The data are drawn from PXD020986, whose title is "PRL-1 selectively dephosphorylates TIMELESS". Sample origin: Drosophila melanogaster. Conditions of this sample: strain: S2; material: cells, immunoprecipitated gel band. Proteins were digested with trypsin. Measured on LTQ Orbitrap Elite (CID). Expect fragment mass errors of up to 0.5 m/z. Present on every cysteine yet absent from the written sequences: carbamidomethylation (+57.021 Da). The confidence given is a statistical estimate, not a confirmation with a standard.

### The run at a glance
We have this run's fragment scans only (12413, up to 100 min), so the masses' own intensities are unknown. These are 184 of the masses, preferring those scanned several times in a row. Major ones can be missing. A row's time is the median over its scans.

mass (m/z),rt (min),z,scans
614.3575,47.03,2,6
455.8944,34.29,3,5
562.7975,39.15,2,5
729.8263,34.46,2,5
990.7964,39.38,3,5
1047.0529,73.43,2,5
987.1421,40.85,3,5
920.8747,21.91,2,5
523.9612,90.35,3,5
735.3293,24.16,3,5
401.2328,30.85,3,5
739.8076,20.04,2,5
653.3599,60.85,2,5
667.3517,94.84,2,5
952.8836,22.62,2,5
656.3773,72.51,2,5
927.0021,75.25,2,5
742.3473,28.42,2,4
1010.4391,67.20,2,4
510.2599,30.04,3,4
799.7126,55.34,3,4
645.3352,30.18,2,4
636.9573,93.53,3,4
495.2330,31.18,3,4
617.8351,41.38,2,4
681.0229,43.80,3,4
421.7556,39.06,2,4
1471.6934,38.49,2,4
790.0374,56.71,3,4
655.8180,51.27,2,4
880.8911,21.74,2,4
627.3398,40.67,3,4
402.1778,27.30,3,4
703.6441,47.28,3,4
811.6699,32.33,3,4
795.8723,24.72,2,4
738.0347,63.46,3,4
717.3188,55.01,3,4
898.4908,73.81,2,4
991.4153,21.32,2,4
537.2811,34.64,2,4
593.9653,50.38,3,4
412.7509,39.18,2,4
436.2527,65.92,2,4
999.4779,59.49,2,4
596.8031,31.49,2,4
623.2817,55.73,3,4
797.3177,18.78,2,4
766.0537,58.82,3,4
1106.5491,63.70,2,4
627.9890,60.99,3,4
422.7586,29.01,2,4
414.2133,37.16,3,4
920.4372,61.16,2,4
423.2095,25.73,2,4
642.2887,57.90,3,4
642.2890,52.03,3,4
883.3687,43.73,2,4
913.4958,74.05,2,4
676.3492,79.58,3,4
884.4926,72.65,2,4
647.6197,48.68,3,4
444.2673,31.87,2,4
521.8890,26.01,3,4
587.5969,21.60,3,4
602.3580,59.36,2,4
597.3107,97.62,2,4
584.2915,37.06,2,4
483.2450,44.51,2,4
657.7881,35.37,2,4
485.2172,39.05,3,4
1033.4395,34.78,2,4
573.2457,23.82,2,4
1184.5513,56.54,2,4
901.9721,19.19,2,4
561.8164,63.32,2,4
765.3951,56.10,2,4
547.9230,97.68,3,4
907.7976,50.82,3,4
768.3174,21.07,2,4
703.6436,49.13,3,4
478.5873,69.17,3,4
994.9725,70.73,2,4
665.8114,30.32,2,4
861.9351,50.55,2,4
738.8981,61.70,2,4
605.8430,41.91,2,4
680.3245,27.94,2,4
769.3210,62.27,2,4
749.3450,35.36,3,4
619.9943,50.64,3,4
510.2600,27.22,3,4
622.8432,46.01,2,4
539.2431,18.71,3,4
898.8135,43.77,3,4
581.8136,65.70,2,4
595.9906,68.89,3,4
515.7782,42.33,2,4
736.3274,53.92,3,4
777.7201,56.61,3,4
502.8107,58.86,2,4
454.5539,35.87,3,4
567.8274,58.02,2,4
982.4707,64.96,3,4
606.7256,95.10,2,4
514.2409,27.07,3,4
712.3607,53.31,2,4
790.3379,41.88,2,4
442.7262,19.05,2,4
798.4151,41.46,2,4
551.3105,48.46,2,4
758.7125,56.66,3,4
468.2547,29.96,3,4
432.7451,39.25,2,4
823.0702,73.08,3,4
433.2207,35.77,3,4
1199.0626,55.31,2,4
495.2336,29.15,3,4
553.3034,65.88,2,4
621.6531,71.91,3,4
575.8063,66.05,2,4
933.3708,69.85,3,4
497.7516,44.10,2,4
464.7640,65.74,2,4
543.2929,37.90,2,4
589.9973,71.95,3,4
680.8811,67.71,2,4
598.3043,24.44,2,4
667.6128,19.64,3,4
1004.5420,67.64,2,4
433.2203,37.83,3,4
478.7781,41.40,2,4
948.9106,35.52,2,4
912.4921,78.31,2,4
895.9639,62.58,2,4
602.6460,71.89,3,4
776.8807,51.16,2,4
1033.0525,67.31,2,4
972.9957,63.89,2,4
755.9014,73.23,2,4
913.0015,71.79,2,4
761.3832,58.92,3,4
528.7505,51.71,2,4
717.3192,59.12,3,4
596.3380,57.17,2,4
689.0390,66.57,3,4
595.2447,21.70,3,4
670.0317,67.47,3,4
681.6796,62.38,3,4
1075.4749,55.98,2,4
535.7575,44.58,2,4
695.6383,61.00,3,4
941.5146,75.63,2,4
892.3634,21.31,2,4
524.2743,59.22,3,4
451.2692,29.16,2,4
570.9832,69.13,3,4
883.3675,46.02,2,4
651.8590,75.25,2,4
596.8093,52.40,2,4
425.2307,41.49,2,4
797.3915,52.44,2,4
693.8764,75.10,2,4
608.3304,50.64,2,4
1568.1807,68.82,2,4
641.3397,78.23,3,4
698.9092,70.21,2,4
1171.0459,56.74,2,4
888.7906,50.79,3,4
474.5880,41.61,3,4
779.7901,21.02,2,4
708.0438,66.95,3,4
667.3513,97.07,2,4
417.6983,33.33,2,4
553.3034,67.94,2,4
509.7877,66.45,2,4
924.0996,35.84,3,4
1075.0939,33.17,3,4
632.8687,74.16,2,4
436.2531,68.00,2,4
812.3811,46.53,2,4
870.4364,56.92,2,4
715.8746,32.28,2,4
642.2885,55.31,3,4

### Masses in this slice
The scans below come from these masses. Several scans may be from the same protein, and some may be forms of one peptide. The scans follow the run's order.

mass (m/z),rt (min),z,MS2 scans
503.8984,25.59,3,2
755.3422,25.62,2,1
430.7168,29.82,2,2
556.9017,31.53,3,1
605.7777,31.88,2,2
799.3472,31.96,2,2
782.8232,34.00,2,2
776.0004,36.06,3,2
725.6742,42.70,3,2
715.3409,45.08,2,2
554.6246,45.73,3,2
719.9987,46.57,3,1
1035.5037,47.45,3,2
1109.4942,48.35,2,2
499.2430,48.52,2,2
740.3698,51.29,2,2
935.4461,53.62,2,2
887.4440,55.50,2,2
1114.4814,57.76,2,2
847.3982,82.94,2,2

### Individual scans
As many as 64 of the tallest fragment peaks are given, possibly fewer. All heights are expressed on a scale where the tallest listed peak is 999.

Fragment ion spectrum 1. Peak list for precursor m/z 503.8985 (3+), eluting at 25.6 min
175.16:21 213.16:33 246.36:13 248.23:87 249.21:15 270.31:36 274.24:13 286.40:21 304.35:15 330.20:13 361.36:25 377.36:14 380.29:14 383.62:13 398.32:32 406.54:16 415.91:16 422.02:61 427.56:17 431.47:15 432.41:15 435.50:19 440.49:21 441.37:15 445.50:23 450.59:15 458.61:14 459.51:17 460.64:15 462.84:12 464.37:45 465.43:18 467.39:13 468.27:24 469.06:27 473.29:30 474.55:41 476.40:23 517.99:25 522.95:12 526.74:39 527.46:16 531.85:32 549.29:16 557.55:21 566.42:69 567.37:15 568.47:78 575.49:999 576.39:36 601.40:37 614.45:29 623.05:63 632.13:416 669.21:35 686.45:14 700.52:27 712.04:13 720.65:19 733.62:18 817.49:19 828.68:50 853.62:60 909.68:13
Rank 1: SCLPSHQVHSSDR - confident, 99%
Source protein: SD02860p (teq, Q960G6)
Annotation: 464.37 y(4) | 601.40 y(5) | 700.52 y(6) | 828.68 y(7) | 575.49 y(10)^2 | 632.13 y(11)^2 | 248.23 b(2) | 361.36 b(3) | 566.42 y(10)-H2O^2 | 465.43 y(4) isotope

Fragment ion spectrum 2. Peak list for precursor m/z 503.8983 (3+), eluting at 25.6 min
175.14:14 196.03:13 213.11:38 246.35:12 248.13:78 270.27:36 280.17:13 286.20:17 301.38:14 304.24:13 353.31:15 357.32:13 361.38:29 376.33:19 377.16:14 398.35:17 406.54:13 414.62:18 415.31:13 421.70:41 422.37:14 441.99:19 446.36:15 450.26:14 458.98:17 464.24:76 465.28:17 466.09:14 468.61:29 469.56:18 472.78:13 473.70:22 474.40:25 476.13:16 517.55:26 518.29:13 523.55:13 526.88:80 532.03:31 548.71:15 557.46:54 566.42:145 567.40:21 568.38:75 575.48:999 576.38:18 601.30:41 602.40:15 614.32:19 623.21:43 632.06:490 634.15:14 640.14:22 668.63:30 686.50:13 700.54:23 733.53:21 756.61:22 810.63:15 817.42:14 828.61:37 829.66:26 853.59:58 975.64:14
Same precursor as scan 1 and at about the same time. The peaks in common include scan 1's b(2), b(3), y(4), y(5), y(6), y(7), y(10)^2 and y(11)^2.
Rank 1: SCLPSHQVHSSDR - confident, 99%
Source protein: SD02860p (teq, Q960G6)
Annotation: 464.24 y(4) | 601.30 y(5) | 700.54 y(6) | 828.61 y(7) | 526.88 y(9)^2 | 575.48 y(10)^2 | 632.06 y(11)^2 | 248.13 b(2) | 361.38 b(3) | 668.63 b(12)^2 | 566.42 y(10)-H2O^2 | 465.28 y(4) isotope | 602.40 y(5) isotope

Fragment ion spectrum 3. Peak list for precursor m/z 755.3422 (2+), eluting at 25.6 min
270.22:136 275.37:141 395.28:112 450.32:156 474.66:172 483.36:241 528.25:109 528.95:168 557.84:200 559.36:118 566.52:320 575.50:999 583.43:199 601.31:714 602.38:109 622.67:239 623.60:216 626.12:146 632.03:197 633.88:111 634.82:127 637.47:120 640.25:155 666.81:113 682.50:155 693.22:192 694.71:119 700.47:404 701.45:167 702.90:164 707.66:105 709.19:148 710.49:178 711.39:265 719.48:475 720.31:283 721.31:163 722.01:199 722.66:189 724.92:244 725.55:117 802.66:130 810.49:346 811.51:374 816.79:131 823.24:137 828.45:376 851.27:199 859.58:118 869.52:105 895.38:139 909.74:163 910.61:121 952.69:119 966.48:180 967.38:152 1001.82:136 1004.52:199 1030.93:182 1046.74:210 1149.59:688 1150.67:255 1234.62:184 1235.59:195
The same neutral mass as scan 2, in a different charge state and at about the same time. The peaks in common include scan 2's y(5), y(6), y(7), y(10)^2 and y(11)^2.
Rank 1: SCLPSHQVHSSDR - confident, 99%
Source protein: SD02860p (teq, Q960G6)
Annotation: 601.31 y(5) | 700.47 y(6) | 828.45 y(7) | 483.36 y(8)^2 | 1149.59 y(10) | 575.50 y(10)^2 | 632.03 y(11)^2 | 810.49 b(7) | 566.52 y(10)-H2O^2 | 682.50 b(6) or y(6)-H2O | 602.38 y(5) isotope | 701.45 y(6) isotope | 1150.67 y(10) isotope

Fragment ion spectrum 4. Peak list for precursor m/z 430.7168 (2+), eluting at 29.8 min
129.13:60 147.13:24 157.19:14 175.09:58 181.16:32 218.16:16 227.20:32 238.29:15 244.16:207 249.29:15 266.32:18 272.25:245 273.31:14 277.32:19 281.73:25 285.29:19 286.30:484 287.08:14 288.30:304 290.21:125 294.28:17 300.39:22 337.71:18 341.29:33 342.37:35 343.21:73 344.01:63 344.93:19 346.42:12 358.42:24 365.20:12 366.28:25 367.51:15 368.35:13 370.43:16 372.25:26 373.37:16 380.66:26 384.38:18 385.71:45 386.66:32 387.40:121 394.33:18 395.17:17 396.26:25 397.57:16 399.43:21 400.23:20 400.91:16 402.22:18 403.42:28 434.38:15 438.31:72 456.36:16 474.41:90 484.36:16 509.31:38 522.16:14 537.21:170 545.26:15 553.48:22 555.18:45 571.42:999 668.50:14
Rank 1: ECPSVLR - confident, 99%
Source protein: SD02860p (teq, Q960G6)
Annotation: 175.09 y(1) | 288.30 y(2) | 387.40 y(3) | 474.41 y(4) | 571.42 y(5) | 286.30 y(5)^2 | 366.28 y(6)^2 | 290.21 b(2) | 553.48 y(5)-H2O | 272.25 b(2)-H2O

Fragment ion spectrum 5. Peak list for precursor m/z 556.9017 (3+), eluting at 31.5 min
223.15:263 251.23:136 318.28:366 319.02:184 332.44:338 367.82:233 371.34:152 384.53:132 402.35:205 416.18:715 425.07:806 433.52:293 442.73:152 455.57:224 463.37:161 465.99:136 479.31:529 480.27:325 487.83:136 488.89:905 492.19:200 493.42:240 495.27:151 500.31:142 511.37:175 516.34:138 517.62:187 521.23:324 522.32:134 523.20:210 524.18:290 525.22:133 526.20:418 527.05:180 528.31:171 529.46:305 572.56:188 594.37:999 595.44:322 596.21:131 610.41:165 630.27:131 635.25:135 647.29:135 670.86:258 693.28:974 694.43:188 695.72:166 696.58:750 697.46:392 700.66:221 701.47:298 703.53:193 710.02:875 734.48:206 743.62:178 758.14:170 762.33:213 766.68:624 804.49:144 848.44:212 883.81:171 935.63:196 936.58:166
Rank 1: HICDHANQVDCSGR - confident, 99%
Source protein: SD02860p (teq, Q960G6)
Annotation: 319.02 y(3) | 479.31 y(4) | 594.37 y(5) | 693.28 y(6) | 935.63 y(8) | 572.56 y(10)^2 | 710.02 y(12)^2 | 766.68 y(13)^2 | 251.23 b(2) | 526.20 b(4) | 332.44 b(5)^2 | 734.48 b(6) | 367.82 b(6)^2 | 848.44 b(7) | 425.07 b(7)^2 | 488.89 b(8)^2 | 529.46 b(9)-H2O^2 | 223.15 a(2) | 527.05 b(4) isotope | 595.44 y(5) isotope | 694.43 y(6) isotope

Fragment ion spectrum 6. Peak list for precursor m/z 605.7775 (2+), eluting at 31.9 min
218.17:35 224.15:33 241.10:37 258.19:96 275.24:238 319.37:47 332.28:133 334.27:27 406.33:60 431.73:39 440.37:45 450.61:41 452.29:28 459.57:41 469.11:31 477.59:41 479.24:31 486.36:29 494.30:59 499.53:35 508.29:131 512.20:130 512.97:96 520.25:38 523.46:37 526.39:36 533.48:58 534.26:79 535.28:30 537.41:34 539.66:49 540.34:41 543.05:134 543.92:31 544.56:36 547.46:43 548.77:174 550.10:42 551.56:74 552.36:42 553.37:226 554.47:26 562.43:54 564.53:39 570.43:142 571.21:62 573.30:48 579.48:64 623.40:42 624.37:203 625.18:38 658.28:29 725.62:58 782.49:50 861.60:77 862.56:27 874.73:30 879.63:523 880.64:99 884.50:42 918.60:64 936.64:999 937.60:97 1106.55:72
Rank 1: NCGPGTAFSTAK - confident, 99%
Source protein: SD02860p (teq, Q960G6)
Annotation: 319.37 y(3) | 406.33 y(4) | 553.37 y(5) | 624.37 y(6) | 725.62 y(7) | 782.49 y(8) | 879.63 y(9) | 440.37 y(9)^2 | 936.64 y(10) | 548.77 y(11)^2 | 275.24 b(2) | 332.28 b(3) | 486.36 b(5) | 861.60 y(9)-H2O | 918.60 y(10)-H2O | 258.19 b(2)-NH3 | 570.43 b(6)-NH3 | 554.47 y(5) isotope | 625.18 y(6) isotope | 880.64 y(9) isotope | 937.60 y(10) isotope

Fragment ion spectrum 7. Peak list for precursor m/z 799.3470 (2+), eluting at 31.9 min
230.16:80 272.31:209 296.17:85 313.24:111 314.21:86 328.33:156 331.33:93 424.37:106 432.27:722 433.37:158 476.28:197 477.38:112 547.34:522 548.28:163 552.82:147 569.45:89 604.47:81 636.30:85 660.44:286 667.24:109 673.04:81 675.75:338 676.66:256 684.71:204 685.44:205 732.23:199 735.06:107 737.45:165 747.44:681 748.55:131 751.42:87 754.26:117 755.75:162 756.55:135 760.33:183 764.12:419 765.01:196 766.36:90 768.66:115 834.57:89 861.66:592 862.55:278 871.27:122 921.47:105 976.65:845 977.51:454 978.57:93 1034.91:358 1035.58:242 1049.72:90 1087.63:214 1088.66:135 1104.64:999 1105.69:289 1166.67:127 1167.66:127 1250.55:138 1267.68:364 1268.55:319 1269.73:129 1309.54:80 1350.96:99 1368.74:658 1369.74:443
Rank 1: TQTYQDNSLDCPR - confident, 99%
Source protein: SD02860p (teq, Q960G6)
Annotation: 272.31 y(2) | 432.27 y(3) | 547.34 y(4) | 660.44 y(5) | 747.44 y(6) | 861.66 y(7) | 976.65 y(8) | 1104.64 y(9) | 552.82 y(9)^2 | 1267.68 y(10) | 1368.74 y(11) | 230.16 b(2) | 331.33 b(3) | 737.45 b(6) | 1166.67 b(10) | 1087.63 y(9)-NH3 | 313.24 b(3)-H2O | 476.28 b(4)-H2O | 604.47 b(5)-H2O | 921.47 b(8)-NH3 | 1309.54 b(11)-NH3 | 433.37 y(3) isotope | 548.28 y(4) isotope | 748.55 y(6) isotope | 862.55 y(7) isotope | 977.51 y(8) isotope | 1088.66 y(9)-NH3 isotope | 1105.69 y(9) isotope | 1268.55 y(10) isotope | 1369.74 y(11) isotope

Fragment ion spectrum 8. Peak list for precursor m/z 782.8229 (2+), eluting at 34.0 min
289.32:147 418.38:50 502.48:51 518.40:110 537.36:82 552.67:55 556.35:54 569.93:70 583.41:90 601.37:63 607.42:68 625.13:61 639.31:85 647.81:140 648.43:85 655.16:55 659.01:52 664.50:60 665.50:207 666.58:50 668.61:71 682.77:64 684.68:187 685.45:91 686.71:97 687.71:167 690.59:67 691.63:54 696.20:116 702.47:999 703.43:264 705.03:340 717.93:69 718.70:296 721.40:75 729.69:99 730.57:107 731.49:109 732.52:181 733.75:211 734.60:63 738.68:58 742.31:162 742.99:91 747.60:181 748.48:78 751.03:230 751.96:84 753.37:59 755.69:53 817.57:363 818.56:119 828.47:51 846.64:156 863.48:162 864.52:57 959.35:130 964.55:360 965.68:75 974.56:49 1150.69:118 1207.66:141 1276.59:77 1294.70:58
Rank 1: GVNSGWM(ox)DPSNDNR - confident, 99%
Source protein: SD02860p (teq, Q960G6)
Annotation: 289.32 y(2) | 518.40 y(4) | 702.47 y(6) | 817.57 y(7) | 964.55 y(8) | 1150.69 y(9) | 1207.66 y(10) | 1294.70 y(11) | 705.03 y(12)^2 | 601.37 b(6) | 748.48 b(7) | 863.48 b(8) | 1276.59 b(12) | 583.41 b(6)-H2O | 731.49 b(7)-NH3 | 703.43 y(6) isotope | 818.56 y(7) isotope | 864.52 b(8) isotope | 965.68 y(8) isotope

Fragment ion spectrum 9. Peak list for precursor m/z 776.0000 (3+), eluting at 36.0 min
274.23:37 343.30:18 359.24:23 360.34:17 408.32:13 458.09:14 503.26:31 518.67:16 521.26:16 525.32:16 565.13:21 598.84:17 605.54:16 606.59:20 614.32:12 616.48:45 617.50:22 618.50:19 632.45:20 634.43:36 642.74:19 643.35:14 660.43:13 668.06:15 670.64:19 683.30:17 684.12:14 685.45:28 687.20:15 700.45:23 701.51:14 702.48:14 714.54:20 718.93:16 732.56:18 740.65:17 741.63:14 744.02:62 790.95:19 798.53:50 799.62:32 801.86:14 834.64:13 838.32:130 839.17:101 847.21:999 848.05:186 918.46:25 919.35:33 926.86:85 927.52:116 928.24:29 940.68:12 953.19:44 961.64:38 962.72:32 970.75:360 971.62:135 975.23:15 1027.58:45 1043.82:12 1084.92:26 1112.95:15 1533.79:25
Rank 1: TGDISCPPGASGNHAHPFDCTK - confident, 98%
Source protein: SD02860p (teq, Q960G6)
Annotation: 798.53 y(15)^2 | 847.21 y(16)^2 | 565.13 y(16)^3 | 926.86 y(17)^2 | 970.75 y(18)^2 | 1084.92 y(20)^2 | 274.23 b(3) | 961.64 y(18)-H2O^2 | 359.24 a(4) | 838.32 y(16)-NH3^2 or y(16)-H2O^2

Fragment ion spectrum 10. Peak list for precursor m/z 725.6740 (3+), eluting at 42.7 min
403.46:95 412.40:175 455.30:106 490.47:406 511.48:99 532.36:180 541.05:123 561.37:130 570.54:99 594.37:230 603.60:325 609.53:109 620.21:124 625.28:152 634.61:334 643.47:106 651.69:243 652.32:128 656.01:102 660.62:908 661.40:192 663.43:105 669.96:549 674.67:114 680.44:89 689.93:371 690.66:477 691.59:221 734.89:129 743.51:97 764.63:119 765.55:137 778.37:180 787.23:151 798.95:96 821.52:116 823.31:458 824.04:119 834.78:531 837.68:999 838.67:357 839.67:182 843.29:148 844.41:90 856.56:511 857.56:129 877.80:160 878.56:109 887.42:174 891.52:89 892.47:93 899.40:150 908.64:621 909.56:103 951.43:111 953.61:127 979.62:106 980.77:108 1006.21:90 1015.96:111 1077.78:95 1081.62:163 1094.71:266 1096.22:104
Rank 1: QTHIESCPQGEAFSISQQK - confident, 99%
Source protein: SD02860p (teq, Q960G6)
Annotation: 403.46 y(3) | 490.47 y(4) | 603.60 y(5) | 690.66 y(6) | 837.68 y(7) | 908.64 y(8) | 1094.71 y(10) | 660.62 y(12)^2 | 609.53 b(5) | 856.56 b(7) | 953.61 b(8) | 1081.62 b(9) | 634.61 b(11)^2 | 669.96 b(12)^2 | 743.51 b(13)^2 | 787.23 b(14)^2 | 834.78 b(15)-H2O^2 | 691.59 y(6) isotope | 838.67 y(7) isotope | 857.56 b(7) isotope | 909.56 y(8) isotope

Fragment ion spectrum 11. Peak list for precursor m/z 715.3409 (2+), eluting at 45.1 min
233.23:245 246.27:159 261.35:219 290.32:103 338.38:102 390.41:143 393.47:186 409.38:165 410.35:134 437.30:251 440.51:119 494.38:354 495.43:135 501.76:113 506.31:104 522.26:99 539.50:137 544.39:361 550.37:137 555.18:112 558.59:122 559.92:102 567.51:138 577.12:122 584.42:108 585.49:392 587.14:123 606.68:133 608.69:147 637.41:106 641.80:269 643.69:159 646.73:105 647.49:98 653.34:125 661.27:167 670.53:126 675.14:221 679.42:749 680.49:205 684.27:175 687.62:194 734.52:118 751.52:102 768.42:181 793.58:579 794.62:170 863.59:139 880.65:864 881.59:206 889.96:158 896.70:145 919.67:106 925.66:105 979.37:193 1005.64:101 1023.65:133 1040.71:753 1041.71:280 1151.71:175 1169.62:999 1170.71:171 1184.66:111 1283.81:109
Rank 1: FLECSNGQTFVK - confident, 99%
Source protein: SD02860p (teq, Q960G6)
Annotation: 246.27 y(2) | 393.47 y(3) | 494.38 y(4) | 679.42 y(6) | 793.58 y(7) | 880.65 y(8) | 1040.71 y(9) | 1169.62 y(10) | 585.49 y(10)^2 | 261.35 b(2) | 390.41 b(3) | 550.37 b(4) | 637.41 b(5) | 751.52 b(6) | 1184.66 b(10) | 1283.81 b(11) | 863.59 y(8)-NH3 | 1023.65 y(9)-NH3 | 1151.71 y(10)-H2O | 734.52 b(6)-NH3 | 233.23 a(2) | 522.26 a(4) | 495.43 y(4) isotope | 680.49 y(6) isotope | 794.62 y(7) isotope | 881.59 y(8) isotope | 1041.71 y(9) isotope | 1170.71 y(10) isotope

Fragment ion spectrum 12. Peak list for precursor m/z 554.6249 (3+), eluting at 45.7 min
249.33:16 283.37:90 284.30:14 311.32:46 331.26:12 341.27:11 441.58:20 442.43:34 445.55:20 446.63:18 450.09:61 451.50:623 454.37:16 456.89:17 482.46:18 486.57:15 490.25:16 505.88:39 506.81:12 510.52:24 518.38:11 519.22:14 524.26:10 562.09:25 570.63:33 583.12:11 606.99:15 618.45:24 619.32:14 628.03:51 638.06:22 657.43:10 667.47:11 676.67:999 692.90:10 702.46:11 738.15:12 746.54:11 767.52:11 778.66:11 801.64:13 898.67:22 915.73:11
Rank 1: FYPDQLPSGSKPIGR - confident, 99%
Source protein: SD02860p (teq, Q960G6)
Annotation: 442.43 y(4) | 898.67 y(9) | 450.09 y(9)^2 | 628.03 y(12)^2 | 676.67 y(13)^2 | 451.50 y(13)^3 | 505.88 y(14)^3 | 311.32 b(2) | 283.37 a(2)

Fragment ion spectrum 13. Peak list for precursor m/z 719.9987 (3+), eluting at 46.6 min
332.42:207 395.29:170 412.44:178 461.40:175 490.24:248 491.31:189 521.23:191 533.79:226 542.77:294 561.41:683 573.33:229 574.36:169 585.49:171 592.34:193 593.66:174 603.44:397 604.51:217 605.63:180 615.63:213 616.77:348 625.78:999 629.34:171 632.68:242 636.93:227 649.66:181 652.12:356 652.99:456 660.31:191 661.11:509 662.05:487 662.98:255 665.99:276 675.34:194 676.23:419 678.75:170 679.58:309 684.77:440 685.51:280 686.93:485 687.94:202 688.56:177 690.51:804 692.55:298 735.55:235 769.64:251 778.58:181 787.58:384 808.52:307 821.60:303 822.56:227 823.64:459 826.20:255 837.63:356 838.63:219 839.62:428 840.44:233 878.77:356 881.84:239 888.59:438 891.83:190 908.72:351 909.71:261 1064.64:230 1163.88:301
Against scan 10, this peptide measures about 17.03 Da lighter. Shared peaks include scan 10's y(5), y(6), y(7) and y(8). Moved by the same mass, divided by the ion's charge: that scan's b(5) to 592.34, b(7) to 839.62, b(9) to 1064.64, b(11)^2 to 625.78, b(14)^2 to 778.58.
Rank 1: (pyro)-QTHIESCPQGEAFSISQQK - confident, 99%
Source protein: SD02860p (teq, Q960G6)
Annotation: 603.44 y(5) | 690.51 y(6) | 837.63 y(7) | 908.72 y(8) | 649.66 y(17)^3 | 592.34 b(5) | 679.58 b(6) | 839.62 b(7) | 1064.64 b(9) | 561.41 b(10)^2 | 625.78 b(11)^2 | 778.58 b(14)^2 | 878.77 b(16)^2 | 585.49 y(5)-H2O | 332.42 b(3)-H2O | 769.64 b(14)-H2O^2 | 826.20 b(15)-H2O^2 | 838.63 y(7) isotope | 840.44 b(7) isotope | 909.71 y(8) isotope

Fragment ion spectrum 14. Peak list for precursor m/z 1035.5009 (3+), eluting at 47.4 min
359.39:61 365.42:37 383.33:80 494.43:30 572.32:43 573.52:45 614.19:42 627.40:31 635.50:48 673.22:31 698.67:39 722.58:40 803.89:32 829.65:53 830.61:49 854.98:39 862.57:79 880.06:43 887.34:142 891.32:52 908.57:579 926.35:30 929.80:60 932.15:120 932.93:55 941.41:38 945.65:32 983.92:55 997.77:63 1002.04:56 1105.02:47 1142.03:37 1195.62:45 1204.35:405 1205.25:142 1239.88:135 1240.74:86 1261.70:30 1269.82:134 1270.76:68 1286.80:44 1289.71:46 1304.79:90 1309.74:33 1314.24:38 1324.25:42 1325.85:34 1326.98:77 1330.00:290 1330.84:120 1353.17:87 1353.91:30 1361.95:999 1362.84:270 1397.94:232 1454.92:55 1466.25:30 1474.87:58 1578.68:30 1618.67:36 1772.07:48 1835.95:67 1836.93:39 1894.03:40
Rank 1: TPLAPM(ox)APTNTGGVYYGQPVEDKENVPSR - fairly confident, 90%
Source protein: SD02860p (teq, Q960G6)
Annotation: 359.39 y(3) | 572.32 y(5) | 829.65 y(7) | 1269.82 y(11) | 635.50 y(11)^2 | 1397.94 y(12) | 1454.92 y(13) | 891.32 y(15)^2 | 997.77 y(18)^2 | 1204.35 y(22)^2 | 1239.88 y(23)^2 | 1361.95 y(25)^2 | 908.57 y(25)^3 | 383.33 b(4) | 627.40 b(6) | 1835.95 b(18) | 1324.25 b(25)^2 | 365.42 b(4)-H2O | 1270.76 y(11) isotope | 1836.93 b(18) isotope

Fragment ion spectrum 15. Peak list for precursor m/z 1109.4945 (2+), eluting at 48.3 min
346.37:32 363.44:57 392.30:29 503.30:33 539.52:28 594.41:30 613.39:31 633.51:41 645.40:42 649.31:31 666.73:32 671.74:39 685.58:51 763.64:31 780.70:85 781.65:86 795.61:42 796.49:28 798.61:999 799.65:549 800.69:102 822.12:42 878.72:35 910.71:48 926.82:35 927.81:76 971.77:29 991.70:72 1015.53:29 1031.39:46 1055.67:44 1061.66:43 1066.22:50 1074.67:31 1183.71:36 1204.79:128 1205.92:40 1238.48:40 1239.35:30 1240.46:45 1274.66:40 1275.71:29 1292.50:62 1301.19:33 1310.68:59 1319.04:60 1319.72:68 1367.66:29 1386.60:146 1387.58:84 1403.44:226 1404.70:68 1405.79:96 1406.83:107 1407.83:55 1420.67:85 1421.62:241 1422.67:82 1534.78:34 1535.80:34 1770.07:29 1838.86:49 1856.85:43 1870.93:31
Rank 1: GYQTSFESN(deam)GGYQPPLETNK - leaning, 75%
Source protein: SD02860p (teq, Q960G6), if the peptide is right
Annotation: 798.61 y(7) | 1405.79 y(13) | 1534.78 y(14) | 1015.53 b(9) | 1292.50 b(12) | 1420.67 b(13) | 1856.85 b(17) | 780.70 y(7)-H2O | 781.65 y(7)-NH3 | 795.61 b(7)-H2O | 1274.66 b(12)-H2O | 1838.86 b(17)-H2O | 799.65 y(7) isotope | 1535.80 y(14) isotope

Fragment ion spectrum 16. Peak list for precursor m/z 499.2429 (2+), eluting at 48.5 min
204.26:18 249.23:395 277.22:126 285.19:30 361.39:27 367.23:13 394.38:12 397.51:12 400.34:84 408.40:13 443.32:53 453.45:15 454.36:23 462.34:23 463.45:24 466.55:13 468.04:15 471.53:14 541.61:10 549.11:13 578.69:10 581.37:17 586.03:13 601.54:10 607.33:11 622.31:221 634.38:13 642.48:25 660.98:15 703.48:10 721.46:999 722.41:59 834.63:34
Rank 1: YIVCWEK - fairly confident, 90%
Source protein: SD02860p (teq, Q960G6)
Annotation: 462.34 y(3) | 622.31 y(4) | 721.46 y(5) | 361.39 y(5)^2 | 834.63 y(6) | 277.22 b(2) | 722.41 b(5) | 249.23 a(2)

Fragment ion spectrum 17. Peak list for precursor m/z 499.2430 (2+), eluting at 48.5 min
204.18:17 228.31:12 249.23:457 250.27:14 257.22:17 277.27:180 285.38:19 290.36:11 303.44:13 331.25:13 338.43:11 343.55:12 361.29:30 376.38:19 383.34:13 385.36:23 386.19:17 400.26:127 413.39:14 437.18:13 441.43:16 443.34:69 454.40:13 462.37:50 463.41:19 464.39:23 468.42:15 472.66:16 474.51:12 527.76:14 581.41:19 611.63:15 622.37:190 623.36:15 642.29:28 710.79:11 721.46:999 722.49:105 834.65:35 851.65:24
The same precursor as scan 16 and at about the same time. The peaks in common include scan 16's b(2), b(5), y(3), y(4), y(5), y(5)^2 and y(6).
Rank 1: YIVCWEK - confident, 99%
Source protein: SD02860p (teq, Q960G6)
Annotation: 462.37 y(3) | 622.37 y(4) | 721.46 y(5) | 361.29 y(5)^2 | 834.65 y(6) | 277.27 b(2) | 722.49 b(5) | 851.65 b(6) | 249.23 a(2) | 463.41 y(3) isotope | 623.36 y(4) isotope

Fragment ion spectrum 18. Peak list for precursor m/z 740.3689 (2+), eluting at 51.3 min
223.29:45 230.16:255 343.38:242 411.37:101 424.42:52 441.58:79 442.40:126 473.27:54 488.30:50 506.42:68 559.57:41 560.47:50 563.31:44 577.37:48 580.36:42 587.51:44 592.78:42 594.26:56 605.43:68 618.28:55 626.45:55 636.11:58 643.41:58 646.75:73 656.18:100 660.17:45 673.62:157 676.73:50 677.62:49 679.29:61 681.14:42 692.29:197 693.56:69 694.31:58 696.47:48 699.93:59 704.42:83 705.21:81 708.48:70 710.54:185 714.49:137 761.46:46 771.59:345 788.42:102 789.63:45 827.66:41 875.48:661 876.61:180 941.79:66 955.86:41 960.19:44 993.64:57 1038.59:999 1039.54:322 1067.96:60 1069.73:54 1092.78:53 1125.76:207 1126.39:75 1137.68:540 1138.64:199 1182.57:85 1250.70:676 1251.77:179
Rank 1: TQLVYSDYVTYK - confident, 99%
Source protein: SD02860p (teq, Q960G6)
Annotation: 411.37 y(3) | 673.62 y(5) | 788.42 y(6) | 875.48 y(7) | 1038.59 y(8) | 1137.68 y(9) | 1250.70 y(10) | 230.16 b(2) | 343.38 b(3) | 442.40 b(4) | 605.43 b(5) | 1069.73 b(9) | 424.42 b(4)-H2O | 587.51 b(5)-H2O | 577.37 a(5) | 876.61 y(7) isotope | 1039.54 y(8) isotope | 1138.64 y(9) isotope | 1251.77 y(10) isotope

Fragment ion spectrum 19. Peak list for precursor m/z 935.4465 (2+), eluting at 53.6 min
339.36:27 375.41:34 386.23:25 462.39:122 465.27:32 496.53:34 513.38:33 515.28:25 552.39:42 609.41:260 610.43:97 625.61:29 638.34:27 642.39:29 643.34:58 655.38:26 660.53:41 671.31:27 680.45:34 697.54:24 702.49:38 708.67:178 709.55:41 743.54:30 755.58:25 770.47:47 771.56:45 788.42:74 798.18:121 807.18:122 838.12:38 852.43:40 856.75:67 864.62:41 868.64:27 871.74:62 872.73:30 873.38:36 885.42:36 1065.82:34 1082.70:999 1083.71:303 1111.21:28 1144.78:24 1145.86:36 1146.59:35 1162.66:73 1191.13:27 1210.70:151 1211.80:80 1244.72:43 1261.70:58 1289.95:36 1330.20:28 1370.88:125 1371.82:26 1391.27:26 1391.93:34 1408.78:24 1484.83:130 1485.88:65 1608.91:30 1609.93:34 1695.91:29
Rank 1: SAVQNCQPNYVFSISR - confident, 99%
Source protein: a variant or close relative of SD02860p (teq, Q960G6)
Annotation: 375.41 y(3) | 462.39 y(4) | 609.41 y(5) | 708.67 y(6) | 871.74 y(7) | 1082.70 y(9) | 1210.70 y(10) | 1370.88 y(11) | 1484.83 y(12) | 807.18 y(13)^2 | 386.23 b(4) | 660.53 b(6) | 788.42 b(7) | 885.42 b(8) | 1162.66 b(10) | 1261.70 b(11) | 1408.78 b(12) | 1608.91 b(14) | 1695.91 b(15) | 798.18 y(13)-H2O^2 | 642.39 b(6)-H2O | 643.34 b(6)-NH3 | 770.47 b(7)-H2O | 1244.72 b(11)-NH3 | 610.43 y(5) isotope | 709.55 y(6) isotope | 872.73 y(7) isotope | 1083.71 y(9) isotope | 1211.80 y(10) isotope | 1371.82 y(11) isotope | 1485.88 y(12) isotope | 1609.93 b(14) isotope

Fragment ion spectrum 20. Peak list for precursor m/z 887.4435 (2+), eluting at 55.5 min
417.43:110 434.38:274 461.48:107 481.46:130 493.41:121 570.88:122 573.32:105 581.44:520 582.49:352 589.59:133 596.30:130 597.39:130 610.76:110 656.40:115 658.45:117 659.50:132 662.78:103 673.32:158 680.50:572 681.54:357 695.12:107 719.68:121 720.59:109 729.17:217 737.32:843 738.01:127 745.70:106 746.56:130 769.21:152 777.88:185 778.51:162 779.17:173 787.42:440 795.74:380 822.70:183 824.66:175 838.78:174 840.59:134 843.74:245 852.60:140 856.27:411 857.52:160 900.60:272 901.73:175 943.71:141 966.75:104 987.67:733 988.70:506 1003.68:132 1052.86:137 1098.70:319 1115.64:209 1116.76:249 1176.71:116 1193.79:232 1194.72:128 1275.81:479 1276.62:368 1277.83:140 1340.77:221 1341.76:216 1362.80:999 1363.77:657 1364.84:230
Rank 1: LAVQSCQSGYVFSISK - confident, 99%
Source protein: SD02860p (teq, Q960G6)
Annotation: 434.38 y(4) | 581.44 y(5) | 680.50 y(6) | 900.60 y(8) | 987.67 y(9) | 1115.64 y(10) | 1275.81 y(11) | 1362.80 y(12) | 795.74 y(14)^2 | 659.50 b(6) | 787.42 b(7) | 1193.79 b(11) | 1340.77 b(12) | 1098.70 y(10)-NH3 | 481.46 b(5)-H2O | 1176.71 b(11)-NH3 | 901.73 y(8) isotope | 988.70 y(9) isotope | 1194.72 b(11) isotope | 1276.62 y(11) isotope | 1341.76 b(12) isotope | 1363.77 y(12) isotope

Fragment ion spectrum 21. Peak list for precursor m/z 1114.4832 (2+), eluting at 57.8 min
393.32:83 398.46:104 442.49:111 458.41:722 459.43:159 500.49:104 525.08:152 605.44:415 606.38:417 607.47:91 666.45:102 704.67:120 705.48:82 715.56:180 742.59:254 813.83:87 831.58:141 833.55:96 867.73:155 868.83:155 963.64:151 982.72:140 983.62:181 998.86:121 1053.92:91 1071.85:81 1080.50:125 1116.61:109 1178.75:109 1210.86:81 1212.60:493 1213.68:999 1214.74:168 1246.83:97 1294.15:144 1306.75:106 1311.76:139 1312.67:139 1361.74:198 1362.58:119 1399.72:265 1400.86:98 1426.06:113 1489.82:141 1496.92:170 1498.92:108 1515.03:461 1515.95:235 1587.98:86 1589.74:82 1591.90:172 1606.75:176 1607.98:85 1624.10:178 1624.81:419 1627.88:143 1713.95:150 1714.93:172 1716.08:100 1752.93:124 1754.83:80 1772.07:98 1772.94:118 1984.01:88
Rank 1: AGEQESLDSVDDDYVFPDAR - confident, 99%
Source protein: SD02860p (teq, Q960G6)
Annotation: 458.41 y(4) | 605.44 y(5) | 704.67 y(6) | 867.73 y(7) | 982.72 y(8) | 1212.60 y(10) | 1311.76 y(11) | 1713.95 y(15) | 715.56 b(7) | 1361.74 b(13) | 1606.75 b(15)-NH3 | 1752.93 b(16)-H2O | 459.43 y(4) isotope | 1312.67 y(11) isotope | 1362.58 b(13) isotope | 1714.93 y(15) isotope

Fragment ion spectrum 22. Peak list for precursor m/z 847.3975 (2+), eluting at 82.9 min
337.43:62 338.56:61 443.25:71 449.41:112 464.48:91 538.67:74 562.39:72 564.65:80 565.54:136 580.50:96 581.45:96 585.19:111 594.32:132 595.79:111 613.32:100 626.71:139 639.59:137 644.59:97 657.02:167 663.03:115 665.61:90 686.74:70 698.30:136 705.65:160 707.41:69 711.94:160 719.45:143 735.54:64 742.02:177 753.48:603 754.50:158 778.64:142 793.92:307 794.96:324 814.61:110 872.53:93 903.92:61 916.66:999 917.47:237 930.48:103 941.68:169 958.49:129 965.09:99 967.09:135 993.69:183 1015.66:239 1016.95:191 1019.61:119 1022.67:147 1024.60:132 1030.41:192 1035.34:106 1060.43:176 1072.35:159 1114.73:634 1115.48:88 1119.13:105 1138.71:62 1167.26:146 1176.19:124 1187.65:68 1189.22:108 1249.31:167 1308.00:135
Rank 1: DFLGFVVYPFDCSK - fairly confident, 90%
Source protein: SD02860p (teq, Q960G6)
Annotation: 753.48 y(6) | 916.66 y(7) | 1015.66 y(8) | 1114.73 y(9) | 580.50 b(5) | 778.64 b(7) | 941.68 b(8) | 735.54 y(6)-H2O | 562.39 b(5)-H2O | 754.50 y(6) isotope | 917.47 y(7) isotope

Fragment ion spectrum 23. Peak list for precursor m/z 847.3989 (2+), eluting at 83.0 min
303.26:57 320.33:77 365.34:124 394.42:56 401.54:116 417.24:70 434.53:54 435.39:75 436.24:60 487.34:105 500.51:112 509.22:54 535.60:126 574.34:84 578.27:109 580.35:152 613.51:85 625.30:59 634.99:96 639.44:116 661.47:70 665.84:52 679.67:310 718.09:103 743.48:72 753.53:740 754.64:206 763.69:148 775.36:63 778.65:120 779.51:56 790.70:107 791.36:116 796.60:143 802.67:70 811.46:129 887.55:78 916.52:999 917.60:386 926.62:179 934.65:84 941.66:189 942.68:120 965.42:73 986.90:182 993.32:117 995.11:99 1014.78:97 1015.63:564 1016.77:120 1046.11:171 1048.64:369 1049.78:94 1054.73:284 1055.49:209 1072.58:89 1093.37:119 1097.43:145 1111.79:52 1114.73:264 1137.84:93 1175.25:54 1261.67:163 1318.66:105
The same precursor as scan 22 and at about the same time. Recurring here: that scan's b(5), b(7), b(8), y(6), y(7), y(8) and y(9).
Rank 1: DFLGFVVYPFDCSK - confident, 99%
Source protein: SD02860p (teq, Q960G6)
Annotation: 394.42 y(3) | 509.22 y(4) | 753.53 y(6) | 916.52 y(7) | 1015.63 y(8) | 1114.73 y(9) | 1261.67 y(10) | 1318.66 y(11) | 580.35 b(5) | 679.67 b(6) | 778.65 b(7) | 941.66 b(8) | 639.44 y(5)-NH3 | 661.47 b(6)-H2O | 754.64 y(6) isotope | 779.51 b(7) isotope | 917.60 y(7) isotope | 942.68 b(8) isotope | 1016.77 y(8) isotope

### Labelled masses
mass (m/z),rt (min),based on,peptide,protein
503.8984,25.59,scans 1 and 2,SCLPSHQVHSSDR,teq
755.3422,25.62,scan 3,SCLPSHQVHSSDR,teq
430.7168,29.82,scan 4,ECPSVLR,teq
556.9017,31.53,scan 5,HICDHANQVDCSGR,teq
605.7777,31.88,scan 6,NCGPGTAFSTAK,teq
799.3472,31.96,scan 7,TQTYQDNSLDCPR,teq
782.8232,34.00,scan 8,GVNSGWM(ox)DPSNDNR,teq
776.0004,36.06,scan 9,TGDISCPPGASGNHAHPFDCTK,teq
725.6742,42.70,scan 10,QTHIESCPQGEAFSISQQK,teq
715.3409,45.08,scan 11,FLECSNGQTFVK,teq
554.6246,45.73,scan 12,FYPDQLPSGSKPIGR,teq
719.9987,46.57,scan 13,(pyro)-QTHIESCPQGEAFSISQQK,teq
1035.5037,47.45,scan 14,TPLAPM(ox)APTNTGGVYYGQPVEDKENVPSR,teq
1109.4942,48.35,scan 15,GYQTSFESN(deam)GGYQPPLETNK (uncertain),"teq, if the peptide is right"
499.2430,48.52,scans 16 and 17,YIVCWEK,teq
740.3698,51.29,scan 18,TQLVYSDYVTYK,teq
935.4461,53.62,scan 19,SAVQNCQPNYVFSISR,a variant or close relative of teq
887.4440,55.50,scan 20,LAVQSCQSGYVFSISK,teq
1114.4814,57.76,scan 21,AGEQESLDSVDDDYVFPDAR,teq
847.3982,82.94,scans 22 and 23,DFLGFVVYPFDCSK,teq

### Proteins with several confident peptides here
- Scans 1, 2, 3, 4, 5, 6, 7, 8, 9, 10, 11, 12, 13, 14, 16, 17, 18, 19, 20, 21, 22 and 23: 17 peptides of SD02860p (teq, Q960G6) or of its close relatives. Scan 15 may belong here too.